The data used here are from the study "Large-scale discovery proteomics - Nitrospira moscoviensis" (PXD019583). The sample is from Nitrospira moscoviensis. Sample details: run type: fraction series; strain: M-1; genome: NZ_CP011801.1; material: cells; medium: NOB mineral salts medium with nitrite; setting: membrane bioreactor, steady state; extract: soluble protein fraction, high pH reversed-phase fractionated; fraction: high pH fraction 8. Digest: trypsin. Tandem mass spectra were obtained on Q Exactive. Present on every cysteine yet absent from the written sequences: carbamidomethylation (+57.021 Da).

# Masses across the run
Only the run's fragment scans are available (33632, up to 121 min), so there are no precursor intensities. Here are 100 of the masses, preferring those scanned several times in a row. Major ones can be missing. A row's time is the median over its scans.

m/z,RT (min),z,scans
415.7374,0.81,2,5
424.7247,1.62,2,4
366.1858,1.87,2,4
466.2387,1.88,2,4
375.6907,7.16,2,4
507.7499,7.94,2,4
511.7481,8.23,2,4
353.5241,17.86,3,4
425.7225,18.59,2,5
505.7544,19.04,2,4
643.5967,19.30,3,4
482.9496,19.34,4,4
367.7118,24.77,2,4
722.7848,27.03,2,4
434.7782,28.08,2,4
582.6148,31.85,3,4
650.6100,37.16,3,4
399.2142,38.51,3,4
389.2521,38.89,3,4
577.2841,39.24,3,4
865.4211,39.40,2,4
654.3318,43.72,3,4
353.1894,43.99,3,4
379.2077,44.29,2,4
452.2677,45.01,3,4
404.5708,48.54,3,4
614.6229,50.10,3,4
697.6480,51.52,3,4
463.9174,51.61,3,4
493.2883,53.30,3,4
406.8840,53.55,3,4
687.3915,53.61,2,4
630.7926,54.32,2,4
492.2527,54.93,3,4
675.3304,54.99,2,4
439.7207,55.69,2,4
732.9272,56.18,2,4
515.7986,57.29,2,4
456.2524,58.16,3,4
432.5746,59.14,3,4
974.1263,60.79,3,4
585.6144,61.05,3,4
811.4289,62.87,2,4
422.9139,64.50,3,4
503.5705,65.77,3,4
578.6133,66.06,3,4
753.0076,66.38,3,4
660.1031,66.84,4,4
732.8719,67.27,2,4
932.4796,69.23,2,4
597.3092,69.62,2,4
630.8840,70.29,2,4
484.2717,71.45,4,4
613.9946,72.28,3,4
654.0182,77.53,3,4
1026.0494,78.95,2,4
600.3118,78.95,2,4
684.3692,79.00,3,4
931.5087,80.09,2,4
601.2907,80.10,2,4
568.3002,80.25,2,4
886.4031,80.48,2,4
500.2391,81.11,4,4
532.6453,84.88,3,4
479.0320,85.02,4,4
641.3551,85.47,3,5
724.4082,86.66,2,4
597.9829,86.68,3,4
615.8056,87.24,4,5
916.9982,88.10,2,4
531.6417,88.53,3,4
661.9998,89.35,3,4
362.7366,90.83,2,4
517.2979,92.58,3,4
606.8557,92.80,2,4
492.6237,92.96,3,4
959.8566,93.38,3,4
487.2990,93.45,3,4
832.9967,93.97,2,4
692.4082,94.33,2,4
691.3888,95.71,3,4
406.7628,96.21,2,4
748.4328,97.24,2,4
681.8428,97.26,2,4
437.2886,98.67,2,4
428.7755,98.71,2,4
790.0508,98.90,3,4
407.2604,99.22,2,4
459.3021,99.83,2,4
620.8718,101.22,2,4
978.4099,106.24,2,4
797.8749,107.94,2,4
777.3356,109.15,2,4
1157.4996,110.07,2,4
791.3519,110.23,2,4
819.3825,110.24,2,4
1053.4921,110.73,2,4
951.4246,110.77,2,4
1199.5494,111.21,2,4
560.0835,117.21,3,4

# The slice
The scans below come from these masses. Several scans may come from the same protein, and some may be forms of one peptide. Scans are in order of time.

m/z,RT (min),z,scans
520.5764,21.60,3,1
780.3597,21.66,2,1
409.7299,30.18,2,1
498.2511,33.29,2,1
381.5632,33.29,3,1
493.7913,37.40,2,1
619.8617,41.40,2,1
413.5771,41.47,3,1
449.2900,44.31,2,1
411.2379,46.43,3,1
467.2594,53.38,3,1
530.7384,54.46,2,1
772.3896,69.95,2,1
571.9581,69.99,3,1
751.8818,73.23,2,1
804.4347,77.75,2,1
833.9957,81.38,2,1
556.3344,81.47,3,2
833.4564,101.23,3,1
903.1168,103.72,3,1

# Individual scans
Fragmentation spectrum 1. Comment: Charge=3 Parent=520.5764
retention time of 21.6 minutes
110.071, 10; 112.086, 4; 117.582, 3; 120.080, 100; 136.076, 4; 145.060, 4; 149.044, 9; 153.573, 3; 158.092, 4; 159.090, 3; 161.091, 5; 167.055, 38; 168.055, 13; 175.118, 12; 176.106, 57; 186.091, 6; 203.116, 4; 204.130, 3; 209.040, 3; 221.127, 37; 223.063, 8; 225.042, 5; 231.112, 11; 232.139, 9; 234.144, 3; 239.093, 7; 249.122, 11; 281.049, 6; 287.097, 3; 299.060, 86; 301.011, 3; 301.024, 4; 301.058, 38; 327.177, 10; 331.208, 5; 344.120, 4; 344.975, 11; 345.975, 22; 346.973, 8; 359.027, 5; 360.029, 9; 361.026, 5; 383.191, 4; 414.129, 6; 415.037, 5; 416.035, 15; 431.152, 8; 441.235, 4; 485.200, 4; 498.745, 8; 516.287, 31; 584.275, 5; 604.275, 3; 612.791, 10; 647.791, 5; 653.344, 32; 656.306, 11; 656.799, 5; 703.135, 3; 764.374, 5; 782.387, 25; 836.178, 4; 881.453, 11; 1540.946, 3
Assignment: FTSGGNDVEHGQVGR (prob. 0.99)
Interpreted peaks: 110.071 = immonium H, 112.086 = immonium R-NH3, 120.080 = immonium F, 145.060 = internal SG, 158.092 = y(1)-NH3, 175.118 = y(1), 221.127 = a(2), 231.112 = b(2)-H2O, 232.139 = y(2), 249.122 = b(2), 287.097 = internal GND, 327.177 = y(6)^2, 331.208 = y(3), 344.120 = internal GGND, 441.235 = y(8)^2, 498.745 = y(9)^2, 516.287 = y(5), 584.275 = y(11)^2, 604.275 = y(12)-NH3^2, 612.791 = y(12)^2, 647.791 = y(13)-NH3^2, 653.344 = y(6), 656.306 = y(13)^2, 764.374 = y(7)-H2O, 782.387 = y(7), 881.453 = y(8)

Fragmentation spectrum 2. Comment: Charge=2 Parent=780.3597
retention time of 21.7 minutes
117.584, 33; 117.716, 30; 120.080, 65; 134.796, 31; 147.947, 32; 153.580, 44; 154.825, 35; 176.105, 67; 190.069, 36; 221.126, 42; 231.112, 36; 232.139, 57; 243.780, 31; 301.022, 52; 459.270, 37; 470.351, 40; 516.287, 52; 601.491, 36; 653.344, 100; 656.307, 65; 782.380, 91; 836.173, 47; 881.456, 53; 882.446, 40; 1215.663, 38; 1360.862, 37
The same neutral mass as scan 1, in a different charge state and at about the same time. Recurring here: scan 1's y(2), y(5), y(6), y(7), y(8) and y(13)^2.
Assignment: FTSGGNDVEHGQVGR (prob. 0.99)
Interpreted peaks: 120.080 = immonium F, 221.126 = a(2), 231.112 = b(2)-H2O, 232.139 = y(2), 459.270 = y(4), 516.287 = y(5), 653.344 = y(6), 656.307 = y(13)^2, 782.380 = y(7), 881.456 = y(8)

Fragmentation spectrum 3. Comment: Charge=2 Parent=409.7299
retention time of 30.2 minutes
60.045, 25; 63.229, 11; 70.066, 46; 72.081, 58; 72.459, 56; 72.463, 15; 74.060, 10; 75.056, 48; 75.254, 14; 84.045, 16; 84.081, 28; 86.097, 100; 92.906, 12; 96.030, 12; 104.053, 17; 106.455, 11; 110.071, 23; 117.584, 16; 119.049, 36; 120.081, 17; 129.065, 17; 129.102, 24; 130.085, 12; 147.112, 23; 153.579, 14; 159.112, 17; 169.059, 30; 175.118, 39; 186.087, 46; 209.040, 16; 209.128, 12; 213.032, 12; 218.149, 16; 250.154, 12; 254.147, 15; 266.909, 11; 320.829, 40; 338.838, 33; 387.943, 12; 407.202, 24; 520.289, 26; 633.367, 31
Assignment: GQLLTMR (prob. 0.99)
Interpreted peaks: 74.060 = immonium T, 84.045 = immonium Q-NH3, 86.097 = immonium L/I, 104.053 = immonium M, 169.059 = b(2)-NH3, 175.118 = y(1), 186.087 = b(2), 407.202 = y(3), 520.289 = y(4), 633.367 = y(5)

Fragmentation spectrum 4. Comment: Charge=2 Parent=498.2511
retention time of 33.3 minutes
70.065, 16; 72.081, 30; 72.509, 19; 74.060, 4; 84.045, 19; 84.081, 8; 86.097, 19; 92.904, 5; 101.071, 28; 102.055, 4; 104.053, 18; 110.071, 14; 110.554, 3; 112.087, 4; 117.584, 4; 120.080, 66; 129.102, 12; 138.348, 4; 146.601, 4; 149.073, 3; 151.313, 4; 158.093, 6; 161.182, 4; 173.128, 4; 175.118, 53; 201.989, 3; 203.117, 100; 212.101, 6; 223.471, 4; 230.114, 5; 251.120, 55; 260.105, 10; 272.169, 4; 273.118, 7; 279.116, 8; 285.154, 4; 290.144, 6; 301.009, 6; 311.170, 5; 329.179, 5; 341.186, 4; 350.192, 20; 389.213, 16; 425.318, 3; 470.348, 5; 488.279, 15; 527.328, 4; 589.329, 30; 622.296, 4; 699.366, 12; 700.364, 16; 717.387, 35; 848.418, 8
Assignment: FMQTVVDR (prob. 0.99)
Interpreted peaks: 72.081 = immonium V, 74.060 = immonium T, 84.045 = immonium Q-NH3, 101.071 = immonium Q, 104.053 = immonium M, 112.087 = immonium R-NH3, 120.080 = immonium F, 158.093 = y(1)-NH3, 175.118 = y(1), 212.101 = internal QT-H2O, 230.114 = internal QT, 251.120 = a(2), 260.105 = internal MQ, 273.118 = y(2)-NH3, 279.116 = b(2), 290.144 = y(2), 311.170 = internal QTV-H2O, 329.179 = internal QTV, 350.192 = y(6)-H2O^2, 389.213 = y(3), 488.279 = y(4), 589.329 = y(5), 700.364 = y(6)-NH3, 717.387 = y(6), 848.418 = y(7)

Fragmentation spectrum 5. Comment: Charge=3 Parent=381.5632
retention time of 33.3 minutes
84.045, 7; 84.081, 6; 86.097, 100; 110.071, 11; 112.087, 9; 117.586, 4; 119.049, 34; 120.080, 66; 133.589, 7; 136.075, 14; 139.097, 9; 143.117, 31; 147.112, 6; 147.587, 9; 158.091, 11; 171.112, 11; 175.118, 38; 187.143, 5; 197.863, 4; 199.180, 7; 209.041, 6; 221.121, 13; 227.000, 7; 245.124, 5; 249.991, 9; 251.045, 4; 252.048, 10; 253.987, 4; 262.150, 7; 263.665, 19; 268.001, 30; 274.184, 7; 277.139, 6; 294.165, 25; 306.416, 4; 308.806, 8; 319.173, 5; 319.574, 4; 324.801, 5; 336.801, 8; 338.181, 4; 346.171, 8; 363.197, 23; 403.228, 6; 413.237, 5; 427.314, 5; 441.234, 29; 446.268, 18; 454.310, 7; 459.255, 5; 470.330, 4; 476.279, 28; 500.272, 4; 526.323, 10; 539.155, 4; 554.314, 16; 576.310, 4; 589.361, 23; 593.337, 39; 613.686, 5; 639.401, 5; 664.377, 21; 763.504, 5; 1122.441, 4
Assignment: RHFILLTSR (prob. 0.99)
Interpreted peaks: 86.097 = immonium L/I, 110.071 = immonium H, 112.087 = immonium R-NH3, 120.080 = immonium F, 147.587 = b(2)^2, 158.091 = y(1)-NH3, 175.118 = y(1), 221.121 = b(3)^2, 245.124 = y(2)-NH3, 262.150 = y(2), 277.139 = b(2)-NH3, 294.165 = b(2), 346.171 = y(3)-NH3, 363.197 = y(3), 413.237 = a(3), 441.234 = b(3), 459.255 = y(4)-NH3, 476.279 = y(4), 526.323 = a(4), 554.314 = b(4), 589.361 = y(5)

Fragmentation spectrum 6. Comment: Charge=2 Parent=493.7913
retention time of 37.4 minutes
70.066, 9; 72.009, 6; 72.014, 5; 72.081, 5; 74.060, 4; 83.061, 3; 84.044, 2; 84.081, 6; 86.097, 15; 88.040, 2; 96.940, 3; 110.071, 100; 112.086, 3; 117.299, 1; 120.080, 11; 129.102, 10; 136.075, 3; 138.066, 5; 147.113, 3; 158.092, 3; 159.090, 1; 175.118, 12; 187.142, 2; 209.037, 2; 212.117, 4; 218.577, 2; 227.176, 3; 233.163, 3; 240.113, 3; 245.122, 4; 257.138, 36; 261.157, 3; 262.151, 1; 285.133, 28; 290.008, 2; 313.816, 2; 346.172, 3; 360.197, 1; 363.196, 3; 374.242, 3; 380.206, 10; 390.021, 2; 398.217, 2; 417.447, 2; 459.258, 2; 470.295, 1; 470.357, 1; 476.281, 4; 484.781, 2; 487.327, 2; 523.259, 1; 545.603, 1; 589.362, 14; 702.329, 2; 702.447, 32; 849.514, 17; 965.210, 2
Relative to scan 5, the neutral mass is about 156.10 Da lighter. Recurring here: that scan's y(1), y(2), y(3), y(4) and y(5). Moved by the same mass: scan 5's b(3) to 285.133 (b(2) here), b(4) to 398.217 (b(3) here).
Assignment: HFILLTSR (prob. 0.99)
Interpreted peaks: 74.060 = immonium T, 86.097 = immonium L/I, 110.071 = immonium H, 112.086 = immonium R-NH3, 120.080 = immonium F, 158.092 = y(1)-NH3, 175.118 = y(1), 227.176 = internal IL, 233.163 = internal FI-CO, 245.122 = y(2)-NH3, 257.138 = a(2), 261.157 = internal FI, 262.151 = y(2), 285.133 = b(2), 346.172 = y(3)-NH3, 363.196 = y(3), 374.242 = internal FIL, 380.206 = b(3)-H2O, 398.217 = b(3), 459.258 = y(4)-NH3, 476.281 = y(4), 484.781 = parent-H2O^2, 487.327 = internal FILL, 589.362 = y(5), 702.447 = y(6), 849.514 = y(7)

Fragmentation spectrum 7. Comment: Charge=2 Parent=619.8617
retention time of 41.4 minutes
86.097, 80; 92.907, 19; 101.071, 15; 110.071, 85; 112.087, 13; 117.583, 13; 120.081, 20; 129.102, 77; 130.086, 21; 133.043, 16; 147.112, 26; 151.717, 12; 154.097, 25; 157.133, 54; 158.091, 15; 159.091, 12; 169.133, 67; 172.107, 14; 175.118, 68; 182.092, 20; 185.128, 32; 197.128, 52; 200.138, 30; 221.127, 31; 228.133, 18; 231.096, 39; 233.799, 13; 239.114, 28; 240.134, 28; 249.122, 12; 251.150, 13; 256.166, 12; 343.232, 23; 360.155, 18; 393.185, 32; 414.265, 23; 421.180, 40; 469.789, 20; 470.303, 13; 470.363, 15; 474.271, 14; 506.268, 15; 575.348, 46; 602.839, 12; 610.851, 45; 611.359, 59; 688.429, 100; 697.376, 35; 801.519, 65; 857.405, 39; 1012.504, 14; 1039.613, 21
Assignment: QATHLLSTLVR (prob. 0.99)
Interpreted peaks: 86.097 = immonium L/I, 101.071 = a(1), 110.071 = immonium H, 112.087 = immonium R-NH3, 158.091 = y(1)-NH3, 172.107 = a(2), 175.118 = y(1), 182.092 = b(2)-H2O, 239.114 = internal TH, 251.150 = internal HL, 421.180 = b(4)-NH3, 469.789 = y(8)^2, 470.303 = y(4)-H2O, 474.271 = b(9)-H2O^2, 575.348 = y(5), 610.851 = parent-H2O^2, 688.429 = y(6), 801.519 = y(7), 1039.613 = y(9)

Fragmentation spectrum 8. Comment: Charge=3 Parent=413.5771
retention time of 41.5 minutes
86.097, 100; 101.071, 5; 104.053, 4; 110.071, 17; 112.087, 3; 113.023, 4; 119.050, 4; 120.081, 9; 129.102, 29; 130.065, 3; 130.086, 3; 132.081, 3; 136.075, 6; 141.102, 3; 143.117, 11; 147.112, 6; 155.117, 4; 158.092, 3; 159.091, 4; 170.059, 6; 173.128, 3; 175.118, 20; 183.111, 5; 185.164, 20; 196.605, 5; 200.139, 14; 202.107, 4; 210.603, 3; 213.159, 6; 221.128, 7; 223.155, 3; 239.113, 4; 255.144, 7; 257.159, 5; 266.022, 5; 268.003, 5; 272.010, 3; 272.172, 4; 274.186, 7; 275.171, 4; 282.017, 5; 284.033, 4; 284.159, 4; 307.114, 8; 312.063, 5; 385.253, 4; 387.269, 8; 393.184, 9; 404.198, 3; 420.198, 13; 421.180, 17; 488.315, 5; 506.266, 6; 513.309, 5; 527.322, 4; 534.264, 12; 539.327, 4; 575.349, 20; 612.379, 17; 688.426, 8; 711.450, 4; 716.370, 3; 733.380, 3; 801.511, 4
The same neutral mass as scan 7, at another charge and at about the same time. The peaks in common include that scan's y(1), y(5), y(6) and y(7).
Assignment: QATHLLSTLVR (prob. 0.99)
Interpreted peaks: 86.097 = immonium L/I, 101.071 = a(1), 110.071 = immonium H, 112.087 = immonium R-NH3, 158.092 = y(1)-NH3, 175.118 = y(1), 185.164 = internal LV-CO, 210.603 = b(4)-H2O^2, 213.159 = internal LV, 239.113 = internal TH, 257.159 = y(2)-NH3, 274.186 = y(2), 387.269 = y(3), 420.198 = b(4)-H2O, 421.180 = b(4)-NH3, 488.315 = y(4), 534.264 = b(5)-NH3, 575.349 = y(5), 688.426 = y(6), 801.511 = y(7)

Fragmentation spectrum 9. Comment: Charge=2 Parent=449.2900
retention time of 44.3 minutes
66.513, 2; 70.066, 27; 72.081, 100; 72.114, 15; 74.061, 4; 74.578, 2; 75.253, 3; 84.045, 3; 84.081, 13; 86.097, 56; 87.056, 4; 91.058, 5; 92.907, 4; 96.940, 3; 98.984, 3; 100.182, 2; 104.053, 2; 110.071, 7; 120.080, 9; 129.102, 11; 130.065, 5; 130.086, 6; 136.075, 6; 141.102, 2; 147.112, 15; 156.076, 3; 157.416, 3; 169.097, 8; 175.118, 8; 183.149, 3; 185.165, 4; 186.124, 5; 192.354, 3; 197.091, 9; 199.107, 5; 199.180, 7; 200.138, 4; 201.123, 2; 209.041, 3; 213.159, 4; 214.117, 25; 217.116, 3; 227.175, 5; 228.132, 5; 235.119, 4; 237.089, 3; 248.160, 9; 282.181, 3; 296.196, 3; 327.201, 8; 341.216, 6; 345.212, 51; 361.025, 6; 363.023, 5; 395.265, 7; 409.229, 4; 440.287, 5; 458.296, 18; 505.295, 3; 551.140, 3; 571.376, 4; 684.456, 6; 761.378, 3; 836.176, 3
Assignment: VNLILPTK (prob. 0.99)
Interpreted peaks: 70.066 = immonium P, 72.081 = immonium V, 74.061 = immonium T, 84.081 = immonium K-NH3, 86.097 = immonium L/I, 87.056 = immonium N, 129.102 = y(1)-H2O, 130.086 = y(1)-NH3, 147.112 = y(1), 186.124 = a(2), 197.091 = b(2)-NH3, 199.107 = internal PT, 199.180 = internal LI-CO, 200.138 = internal NL-CO, 214.117 = b(2), 227.175 = internal LI, 228.132 = internal NL, 248.160 = y(2), 327.201 = b(3), 341.216 = internal NLI, 345.212 = y(3), 440.287 = b(4), 458.296 = y(4), 571.376 = y(5), 684.456 = y(6)

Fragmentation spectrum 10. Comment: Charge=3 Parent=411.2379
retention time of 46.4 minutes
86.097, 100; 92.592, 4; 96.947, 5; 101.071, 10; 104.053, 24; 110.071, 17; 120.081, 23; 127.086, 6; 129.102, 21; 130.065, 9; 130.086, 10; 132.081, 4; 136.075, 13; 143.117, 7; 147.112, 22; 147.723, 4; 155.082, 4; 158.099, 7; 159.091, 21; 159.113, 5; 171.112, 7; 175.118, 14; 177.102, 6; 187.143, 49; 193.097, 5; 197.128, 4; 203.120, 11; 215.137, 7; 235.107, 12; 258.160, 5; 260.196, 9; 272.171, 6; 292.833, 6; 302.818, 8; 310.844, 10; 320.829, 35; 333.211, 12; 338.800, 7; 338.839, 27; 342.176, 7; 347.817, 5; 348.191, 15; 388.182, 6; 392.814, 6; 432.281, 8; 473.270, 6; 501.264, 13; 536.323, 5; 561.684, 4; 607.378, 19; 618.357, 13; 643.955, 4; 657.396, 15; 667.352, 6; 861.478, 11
Assignment: KSGDIIWVSVK (prob. 0.99)
Interpreted peaks: 86.097 = immonium L/I, 129.102 = y(1)-H2O, 130.086 = y(1)-NH3, 147.112 = y(1), 159.091 = immonium W, 333.211 = y(3), 388.182 = b(4), 432.281 = y(4), 473.270 = a(5), 501.264 = b(5), 618.357 = y(5)

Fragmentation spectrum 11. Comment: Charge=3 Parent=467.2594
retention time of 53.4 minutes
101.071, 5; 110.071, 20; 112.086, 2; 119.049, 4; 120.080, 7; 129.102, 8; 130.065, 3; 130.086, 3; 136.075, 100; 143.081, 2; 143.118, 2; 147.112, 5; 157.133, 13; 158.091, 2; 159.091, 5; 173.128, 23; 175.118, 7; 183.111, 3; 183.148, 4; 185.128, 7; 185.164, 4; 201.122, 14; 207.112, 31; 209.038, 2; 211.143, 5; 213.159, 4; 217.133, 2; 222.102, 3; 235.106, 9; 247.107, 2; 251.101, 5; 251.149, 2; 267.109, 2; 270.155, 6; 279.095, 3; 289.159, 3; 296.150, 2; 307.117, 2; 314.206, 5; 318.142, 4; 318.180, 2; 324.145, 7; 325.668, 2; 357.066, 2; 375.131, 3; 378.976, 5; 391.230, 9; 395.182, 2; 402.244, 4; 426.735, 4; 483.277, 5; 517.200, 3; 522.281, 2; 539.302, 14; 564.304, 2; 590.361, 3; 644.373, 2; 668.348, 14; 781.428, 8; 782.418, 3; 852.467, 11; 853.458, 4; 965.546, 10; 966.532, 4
Assignment: AYTVLAIEHLNR (prob. 0.99)
Interpreted peaks: 110.071 = immonium H, 112.086 = immonium R-NH3, 136.075 = immonium Y, 157.133 = internal LA-CO, 158.091 = y(1)-NH3, 173.128 = internal TV-CO, 175.118 = y(1), 183.111 = internal TV-H2O, 185.128 = internal LA, 185.164 = internal VL-CO, 201.122 = internal TV, 207.112 = a(2), 213.159 = internal VL, 235.106 = b(2), 251.149 = internal HL, 267.109 = internal EH, 270.155 = y(4)^2, 289.159 = y(2), 314.206 = internal TVL, 318.142 = b(3)-H2O, 325.668 = y(5)-H2O^2, 402.244 = y(3), 426.735 = y(7)^2, 483.277 = y(8)^2, 522.281 = y(4)-NH3, 539.302 = y(4), 668.348 = y(5), 781.428 = y(6), 852.467 = y(7), 965.546 = y(8)

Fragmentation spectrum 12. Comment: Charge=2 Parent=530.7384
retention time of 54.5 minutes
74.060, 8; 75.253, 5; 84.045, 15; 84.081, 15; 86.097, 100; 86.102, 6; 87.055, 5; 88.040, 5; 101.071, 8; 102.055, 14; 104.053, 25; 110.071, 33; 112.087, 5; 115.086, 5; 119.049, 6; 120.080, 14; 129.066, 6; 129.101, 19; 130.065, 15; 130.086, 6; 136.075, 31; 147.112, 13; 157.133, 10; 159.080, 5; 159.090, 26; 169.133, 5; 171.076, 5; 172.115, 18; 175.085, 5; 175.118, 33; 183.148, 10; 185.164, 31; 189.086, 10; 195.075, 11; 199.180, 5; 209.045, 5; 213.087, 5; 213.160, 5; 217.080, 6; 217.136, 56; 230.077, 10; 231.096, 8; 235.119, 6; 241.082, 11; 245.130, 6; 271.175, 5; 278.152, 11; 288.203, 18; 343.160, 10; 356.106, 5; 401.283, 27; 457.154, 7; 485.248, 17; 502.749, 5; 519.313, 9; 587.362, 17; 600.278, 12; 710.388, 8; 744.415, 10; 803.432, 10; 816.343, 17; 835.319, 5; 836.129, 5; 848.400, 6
Assignment: MLTDDFYR (prob. 0.90)
Interpreted peaks: 74.060 = immonium T, 86.097 = immonium L/I, 88.040 = immonium D, 104.053 = immonium M, 112.087 = immonium R-NH3, 120.080 = immonium F, 136.075 = immonium Y, 175.118 = y(1), 217.136 = a(2), 245.130 = b(2), 485.248 = y(3), 600.278 = y(4), 816.343 = y(6)

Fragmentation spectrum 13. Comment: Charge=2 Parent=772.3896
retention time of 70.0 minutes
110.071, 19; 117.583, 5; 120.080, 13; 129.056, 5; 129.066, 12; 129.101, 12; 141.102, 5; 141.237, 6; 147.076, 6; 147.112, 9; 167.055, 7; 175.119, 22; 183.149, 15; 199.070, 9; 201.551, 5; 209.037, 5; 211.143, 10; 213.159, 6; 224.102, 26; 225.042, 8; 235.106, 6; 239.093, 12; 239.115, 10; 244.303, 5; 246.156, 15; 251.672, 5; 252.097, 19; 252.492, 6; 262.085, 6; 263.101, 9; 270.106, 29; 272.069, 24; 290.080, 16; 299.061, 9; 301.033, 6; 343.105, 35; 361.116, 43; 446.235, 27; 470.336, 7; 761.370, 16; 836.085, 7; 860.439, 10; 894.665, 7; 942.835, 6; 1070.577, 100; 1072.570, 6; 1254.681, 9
Assignment: ECALPIVSLDAEAR (prob. 0.99)
Interpreted peaks: 175.119 = y(1), 183.149 = internal LP-CO, 211.143 = internal LP, 213.159 = internal IV, 246.156 = y(2), 262.085 = a(2), 272.069 = b(2)-H2O, 290.080 = b(2), 343.105 = b(3)-H2O, 361.116 = b(3), 446.235 = y(4), 761.370 = y(7), 860.439 = y(8), 1070.577 = y(10), 1254.681 = y(12)

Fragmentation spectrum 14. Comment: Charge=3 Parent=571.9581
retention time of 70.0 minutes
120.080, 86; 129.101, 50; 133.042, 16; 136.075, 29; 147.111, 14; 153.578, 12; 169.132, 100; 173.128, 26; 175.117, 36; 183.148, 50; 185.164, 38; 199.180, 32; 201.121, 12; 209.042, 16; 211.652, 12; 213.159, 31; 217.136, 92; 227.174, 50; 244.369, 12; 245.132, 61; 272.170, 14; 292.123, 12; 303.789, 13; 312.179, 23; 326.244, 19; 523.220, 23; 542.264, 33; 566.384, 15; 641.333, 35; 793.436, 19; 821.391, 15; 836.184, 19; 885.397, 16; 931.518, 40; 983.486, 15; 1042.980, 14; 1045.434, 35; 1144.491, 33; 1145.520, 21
Assignment: LMILVVCEDVTEHR (prob. 0.99)
Interpreted peaks: 133.042 = immonium C(cam), 175.117 = y(1), 217.136 = a(2), 245.132 = b(2), 312.179 = y(2), 326.244 = internal ILV, 523.220 = y(8)^2, 542.264 = y(4), 641.333 = y(5), 885.397 = y(7), 1045.434 = y(8), 1144.491 = y(9)

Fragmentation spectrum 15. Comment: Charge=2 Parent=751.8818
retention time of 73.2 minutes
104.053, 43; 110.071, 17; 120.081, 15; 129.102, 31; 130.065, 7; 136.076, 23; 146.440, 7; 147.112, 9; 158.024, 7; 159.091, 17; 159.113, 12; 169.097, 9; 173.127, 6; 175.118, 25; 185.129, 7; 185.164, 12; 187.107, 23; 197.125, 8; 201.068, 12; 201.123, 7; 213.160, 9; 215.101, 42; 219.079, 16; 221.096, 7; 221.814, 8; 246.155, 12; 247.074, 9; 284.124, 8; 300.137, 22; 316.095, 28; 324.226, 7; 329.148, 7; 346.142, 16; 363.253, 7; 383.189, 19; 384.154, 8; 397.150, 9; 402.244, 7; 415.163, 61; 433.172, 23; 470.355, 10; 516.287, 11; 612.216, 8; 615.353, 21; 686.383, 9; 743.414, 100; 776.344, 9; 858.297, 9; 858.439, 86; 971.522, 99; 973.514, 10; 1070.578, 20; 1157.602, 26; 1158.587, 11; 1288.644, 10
Assignment: VDMSVIDGAVNGVAR (prob. 0.99)
Interpreted peaks: 104.053 = immonium M, 175.118 = y(1), 185.164 = internal VI-CO, 187.107 = a(2), 201.068 = internal MS-H2O, 213.160 = internal VI, 215.101 = b(2), 219.079 = internal MS, 246.155 = y(2), 247.074 = internal DM, 346.142 = b(3), 402.244 = y(4), 415.163 = b(4)-H2O, 433.172 = b(4), 516.287 = y(5), 615.353 = y(6), 743.414 = y(8), 858.439 = y(9), 971.522 = y(10)

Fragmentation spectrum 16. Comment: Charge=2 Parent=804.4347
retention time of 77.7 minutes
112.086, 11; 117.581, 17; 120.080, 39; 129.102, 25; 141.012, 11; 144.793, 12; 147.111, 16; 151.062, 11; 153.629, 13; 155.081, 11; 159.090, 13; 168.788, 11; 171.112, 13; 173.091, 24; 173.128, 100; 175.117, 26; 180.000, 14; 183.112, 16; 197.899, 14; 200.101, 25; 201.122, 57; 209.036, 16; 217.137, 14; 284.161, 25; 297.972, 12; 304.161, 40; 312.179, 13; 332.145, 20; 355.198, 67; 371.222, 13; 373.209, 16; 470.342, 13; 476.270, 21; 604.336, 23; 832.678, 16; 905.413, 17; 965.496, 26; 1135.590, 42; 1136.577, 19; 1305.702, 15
Assignment: TVTAVGLFVDQSELK as its M+1 isotope (prob. 0.99)
Interpreted peaks: 120.080 = immonium F, 129.102 = y(1)-H2O, 147.111 = y(1), 155.081 = internal TA-H2O, 171.112 = internal AV, 173.091 = internal TA, 173.128 = a(2), 183.112 = b(2)-H2O, 201.122 = b(2), 284.161 = b(3)-H2O, 355.198 = b(4)-H2O, 371.222 = y(3)-H2O, 373.209 = b(4), 476.270 = y(4), 604.336 = y(5), 965.496 = y(8), 1135.590 = y(10), 1305.702 = y(12)

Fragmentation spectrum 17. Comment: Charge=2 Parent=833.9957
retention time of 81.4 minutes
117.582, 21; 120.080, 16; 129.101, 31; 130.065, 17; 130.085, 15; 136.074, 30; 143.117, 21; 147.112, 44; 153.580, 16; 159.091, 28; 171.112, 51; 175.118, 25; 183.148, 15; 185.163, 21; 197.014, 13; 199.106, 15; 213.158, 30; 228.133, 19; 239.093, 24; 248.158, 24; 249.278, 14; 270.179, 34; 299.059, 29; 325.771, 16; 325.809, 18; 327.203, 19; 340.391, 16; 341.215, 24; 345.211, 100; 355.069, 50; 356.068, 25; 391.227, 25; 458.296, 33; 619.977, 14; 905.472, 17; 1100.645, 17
Compared with scan 9, this peptide measures about 769.41 Da heavier. Shared peaks include scan 9's y(1), y(2), y(3) and y(4).
Assignment: GLVAWDKVNLILPTK (prob. 0.99)
Interpreted peaks: 129.101 = y(1)-H2O, 130.085 = y(1)-NH3, 143.117 = a(2), 147.112 = y(1), 159.091 = immonium W, 171.112 = b(2), 185.163 = internal LV-CO, 199.106 = internal PT, 213.158 = internal LV, 228.133 = internal NL, 248.158 = y(2), 270.179 = b(3), 327.203 = y(3)-H2O, 341.215 = b(4), 345.211 = y(3), 458.296 = y(4)

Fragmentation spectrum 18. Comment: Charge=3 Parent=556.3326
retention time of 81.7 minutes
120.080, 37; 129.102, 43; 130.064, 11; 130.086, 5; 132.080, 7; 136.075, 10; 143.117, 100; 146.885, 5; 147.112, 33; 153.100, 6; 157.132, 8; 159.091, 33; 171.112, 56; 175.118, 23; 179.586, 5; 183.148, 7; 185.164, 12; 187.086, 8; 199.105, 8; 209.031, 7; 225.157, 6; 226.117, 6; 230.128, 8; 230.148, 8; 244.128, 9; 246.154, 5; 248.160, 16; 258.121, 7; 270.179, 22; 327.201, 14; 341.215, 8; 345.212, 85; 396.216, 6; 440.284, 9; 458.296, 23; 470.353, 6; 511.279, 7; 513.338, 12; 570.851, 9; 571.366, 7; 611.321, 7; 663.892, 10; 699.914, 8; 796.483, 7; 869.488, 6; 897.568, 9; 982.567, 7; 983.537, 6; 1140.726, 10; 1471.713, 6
The same neutral mass as scan 17, in a different charge state and at about the same time. The peaks in common include that scan's b(2), b(3), b(4), y(1), y(2), y(3) and y(4).
Assignment: GLVAWDKVNLILPTK (prob. 0.99)
Interpreted peaks: 129.102 = y(1)-H2O, 130.086 = y(1)-NH3, 143.117 = a(2), 147.112 = y(1), 153.100 = b(2)-H2O, 159.091 = immonium W, 171.112 = b(2), 199.105 = internal PT, 230.128 = internal AW-CO, 230.148 = y(2)-H2O, 244.128 = internal DK, 248.160 = y(2), 258.121 = internal AW, 270.179 = b(3), 327.201 = y(3)-H2O, 341.215 = b(4), 345.212 = y(3), 440.284 = y(4)-H2O, 458.296 = y(4), 513.338 = y(9)^2, 570.851 = y(10)^2, 663.892 = y(11)^2, 796.483 = y(14)-H2O^2, 869.488 = b(8), 897.568 = y(8), 983.537 = b(9)

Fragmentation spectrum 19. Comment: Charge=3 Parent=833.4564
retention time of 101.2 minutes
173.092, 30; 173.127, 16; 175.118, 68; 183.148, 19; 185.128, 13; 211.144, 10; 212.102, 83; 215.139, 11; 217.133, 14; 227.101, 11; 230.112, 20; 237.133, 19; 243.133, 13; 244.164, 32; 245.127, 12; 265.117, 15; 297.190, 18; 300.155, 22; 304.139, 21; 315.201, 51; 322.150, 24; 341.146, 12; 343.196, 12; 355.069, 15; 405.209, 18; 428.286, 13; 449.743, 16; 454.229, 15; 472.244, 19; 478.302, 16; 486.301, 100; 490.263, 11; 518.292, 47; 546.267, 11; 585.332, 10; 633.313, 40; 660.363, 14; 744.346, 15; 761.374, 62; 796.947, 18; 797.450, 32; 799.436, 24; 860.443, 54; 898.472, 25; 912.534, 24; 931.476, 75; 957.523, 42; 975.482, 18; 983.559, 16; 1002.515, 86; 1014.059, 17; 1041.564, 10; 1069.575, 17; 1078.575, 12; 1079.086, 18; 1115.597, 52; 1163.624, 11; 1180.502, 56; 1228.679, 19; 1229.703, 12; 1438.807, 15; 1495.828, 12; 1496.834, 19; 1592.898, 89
Assignment: ATGIELPSHPGPLLLAAVQDITER (prob. 0.99)
Interpreted peaks: 173.092 = b(2), 175.118 = y(1), 183.148 = internal LP-CO, 185.128 = internal LA, 211.144 = internal LP, 212.102 = b(3)-H2O, 215.139 = internal IT, 230.112 = b(3), 243.133 = internal IE, 300.155 = internal GIE, 304.139 = internal PSH-H2O, 315.201 = a(4), 322.150 = internal PSH, 343.196 = b(4), 405.209 = y(3), 454.229 = b(5)-H2O, 472.244 = b(5), 478.302 = internal PGPLL, 518.292 = y(4), 585.332 = b(6), 633.313 = y(5), 744.346 = y(6)-NH3, 761.374 = y(6), 796.947 = y(15)^2, 797.450 = y(15)^2 13C, 860.443 = y(7), 931.476 = y(8), 957.523 = y(18)^2, 1002.515 = y(9), 1014.059 = y(19)^2, 1069.575 = y(20)-H2O^2, 1078.575 = y(20)^2, 1079.086 = y(20)^2 13C, 1115.597 = y(10), 1163.624 = y(22)^2, 1228.679 = y(11), 1438.807 = y(13), 1495.828 = y(14), 1496.834 = b(15), 1592.898 = y(15)

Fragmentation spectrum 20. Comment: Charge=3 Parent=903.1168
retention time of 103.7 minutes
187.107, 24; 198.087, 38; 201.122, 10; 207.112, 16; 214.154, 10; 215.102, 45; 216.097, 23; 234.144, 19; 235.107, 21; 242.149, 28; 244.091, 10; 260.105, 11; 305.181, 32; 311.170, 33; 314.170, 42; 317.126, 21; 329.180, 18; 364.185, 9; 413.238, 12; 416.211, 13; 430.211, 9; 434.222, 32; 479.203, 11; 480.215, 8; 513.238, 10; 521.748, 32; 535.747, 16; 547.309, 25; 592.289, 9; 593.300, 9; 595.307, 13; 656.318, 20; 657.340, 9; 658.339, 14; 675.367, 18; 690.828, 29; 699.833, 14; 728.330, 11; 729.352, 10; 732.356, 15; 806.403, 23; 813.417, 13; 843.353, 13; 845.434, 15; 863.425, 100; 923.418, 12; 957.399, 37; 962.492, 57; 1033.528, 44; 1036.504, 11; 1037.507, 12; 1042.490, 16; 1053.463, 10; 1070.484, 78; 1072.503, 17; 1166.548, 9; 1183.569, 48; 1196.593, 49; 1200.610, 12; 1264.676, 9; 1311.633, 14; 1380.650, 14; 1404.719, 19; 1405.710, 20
Assignment: FSQDLHDNILQSLYAVGMQLEASK (prob. 0.99)
Interpreted peaks: 198.087 = internal SQ-H2O, 201.122 = internal SL, 207.112 = a(2), 214.154 = internal LQ-CO, 216.097 = internal SQ, 234.144 = y(2), 235.107 = b(2), 242.149 = internal LQ, 244.091 = internal QD, 260.105 = internal MQ, 305.181 = y(3), 317.126 = internal GMQ, 329.180 = y(6)-H2O^2, 364.185 = internal SLY, 416.211 = y(4)-H2O, 430.211 = internal GMQL, 434.222 = y(4), 479.203 = b(8)^2, 480.215 = internal LHDN, 535.747 = b(9)^2, 547.309 = y(5), 592.289 = b(10)^2, 656.318 = b(11)^2, 658.339 = y(6)-NH3, 675.367 = y(6), 690.828 = b(12)-H2O^2, 699.833 = b(12)^2, 728.330 = b(6), 806.403 = y(7), 843.353 = b(7), 863.425 = y(8), 957.399 = b(8), 962.492 = y(9), 1033.528 = y(10), 1042.490 = a(9), 1053.463 = b(9)-NH3, 1070.484 = b(9), 1072.503 = b(19)-NH3^2, 1166.548 = b(10)-NH3, 1183.569 = b(10), 1196.593 = y(11), 1311.633 = b(11), 1380.650 = b(12)-H2O
Probably co-isolated: DVVVMAGDGGTADIGFQQVLHSWFR, charge 3, m/z 902.44; its peaks: 215.102 = b(2), 314.170 = b(3), 413.238 = b(4), 732.356 = y(5), 845.434 = y(6), 1404.719 = y(11)

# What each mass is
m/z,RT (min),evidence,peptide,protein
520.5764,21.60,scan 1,FTSGGNDVEHGQVGR,Uncharacterized protein (A0A0K2GH91)
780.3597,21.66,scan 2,FTSGGNDVEHGQVGR,Uncharacterized protein (A0A0K2GH91)
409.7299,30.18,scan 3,GQLLTMR,histidine kinase (A0A0K2G7X2)
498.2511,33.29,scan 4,FMQTVVDR,histidine kinase (A0A0K2G7X2)
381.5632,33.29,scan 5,RHFILLTSR,Uncharacterized protein (A0A0K2GH91)
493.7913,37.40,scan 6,HFILLTSR,Uncharacterized protein (A0A0K2GH91)
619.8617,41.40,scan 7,QATHLLSTLVR,histidine kinase (A0A0K2G7X2)
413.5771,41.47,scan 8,QATHLLSTLVR,histidine kinase (A0A0K2G7X2)
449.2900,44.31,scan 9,VNLILPTK,Uncharacterized protein (A0A0K2GH91)
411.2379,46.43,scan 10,KSGDIIWVSVK,histidine kinase (A0A0K2G7X2)
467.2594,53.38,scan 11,AYTVLAIEHLNR,histidine kinase (A0A0K2G7X2)
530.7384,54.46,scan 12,MLTDDFYR,histidine kinase (A0A0K2G7X2)
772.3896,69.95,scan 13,ECALPIVSLDAEAR,histidine kinase (A0A0K2G7X2)
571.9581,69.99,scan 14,LMILVVCEDVTEHR,histidine kinase (A0A0K2G7X2)
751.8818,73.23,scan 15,VDMSVIDGAVNGVAR,nuoL
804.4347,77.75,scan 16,TVTAVGLFVDQSELK as its M+1 isotope,histidine kinase (A0A0K2G7X2)
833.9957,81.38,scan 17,GLVAWDKVNLILPTK,Uncharacterized protein (A0A0K2GH91)
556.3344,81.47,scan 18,GLVAWDKVNLILPTK,Uncharacterized protein (A0A0K2GH91)
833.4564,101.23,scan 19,ATGIELPSHPGPLLLAAVQDITER,histidine kinase (A0A0K2G7X2)
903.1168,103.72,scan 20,FSQDLHDNILQSLYAVGMQLEASK,histidine kinase (A0A0K2G7X2)

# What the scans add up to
- Scans 1, 2, 5, 6, 9, 17 and 18: 5 peptides of Uncharacterized protein (NITMOv2_3585, A0A0K2GH91). These scans cover residues 36-50, 114-128 and 141-149 of its 191 residues.
- Scans 3, 4, 7, 8, 10, 11, 12, 13, 14, 16, 19 and 20: 11 peptides of histidine kinase (NITMOv2_0513, A0A0K2G7X2). These scans cover residues 307-345, 424-438, 446-453, 483-489, 627-634, 649-683, 693-716 and 728-739 of its 889 residues.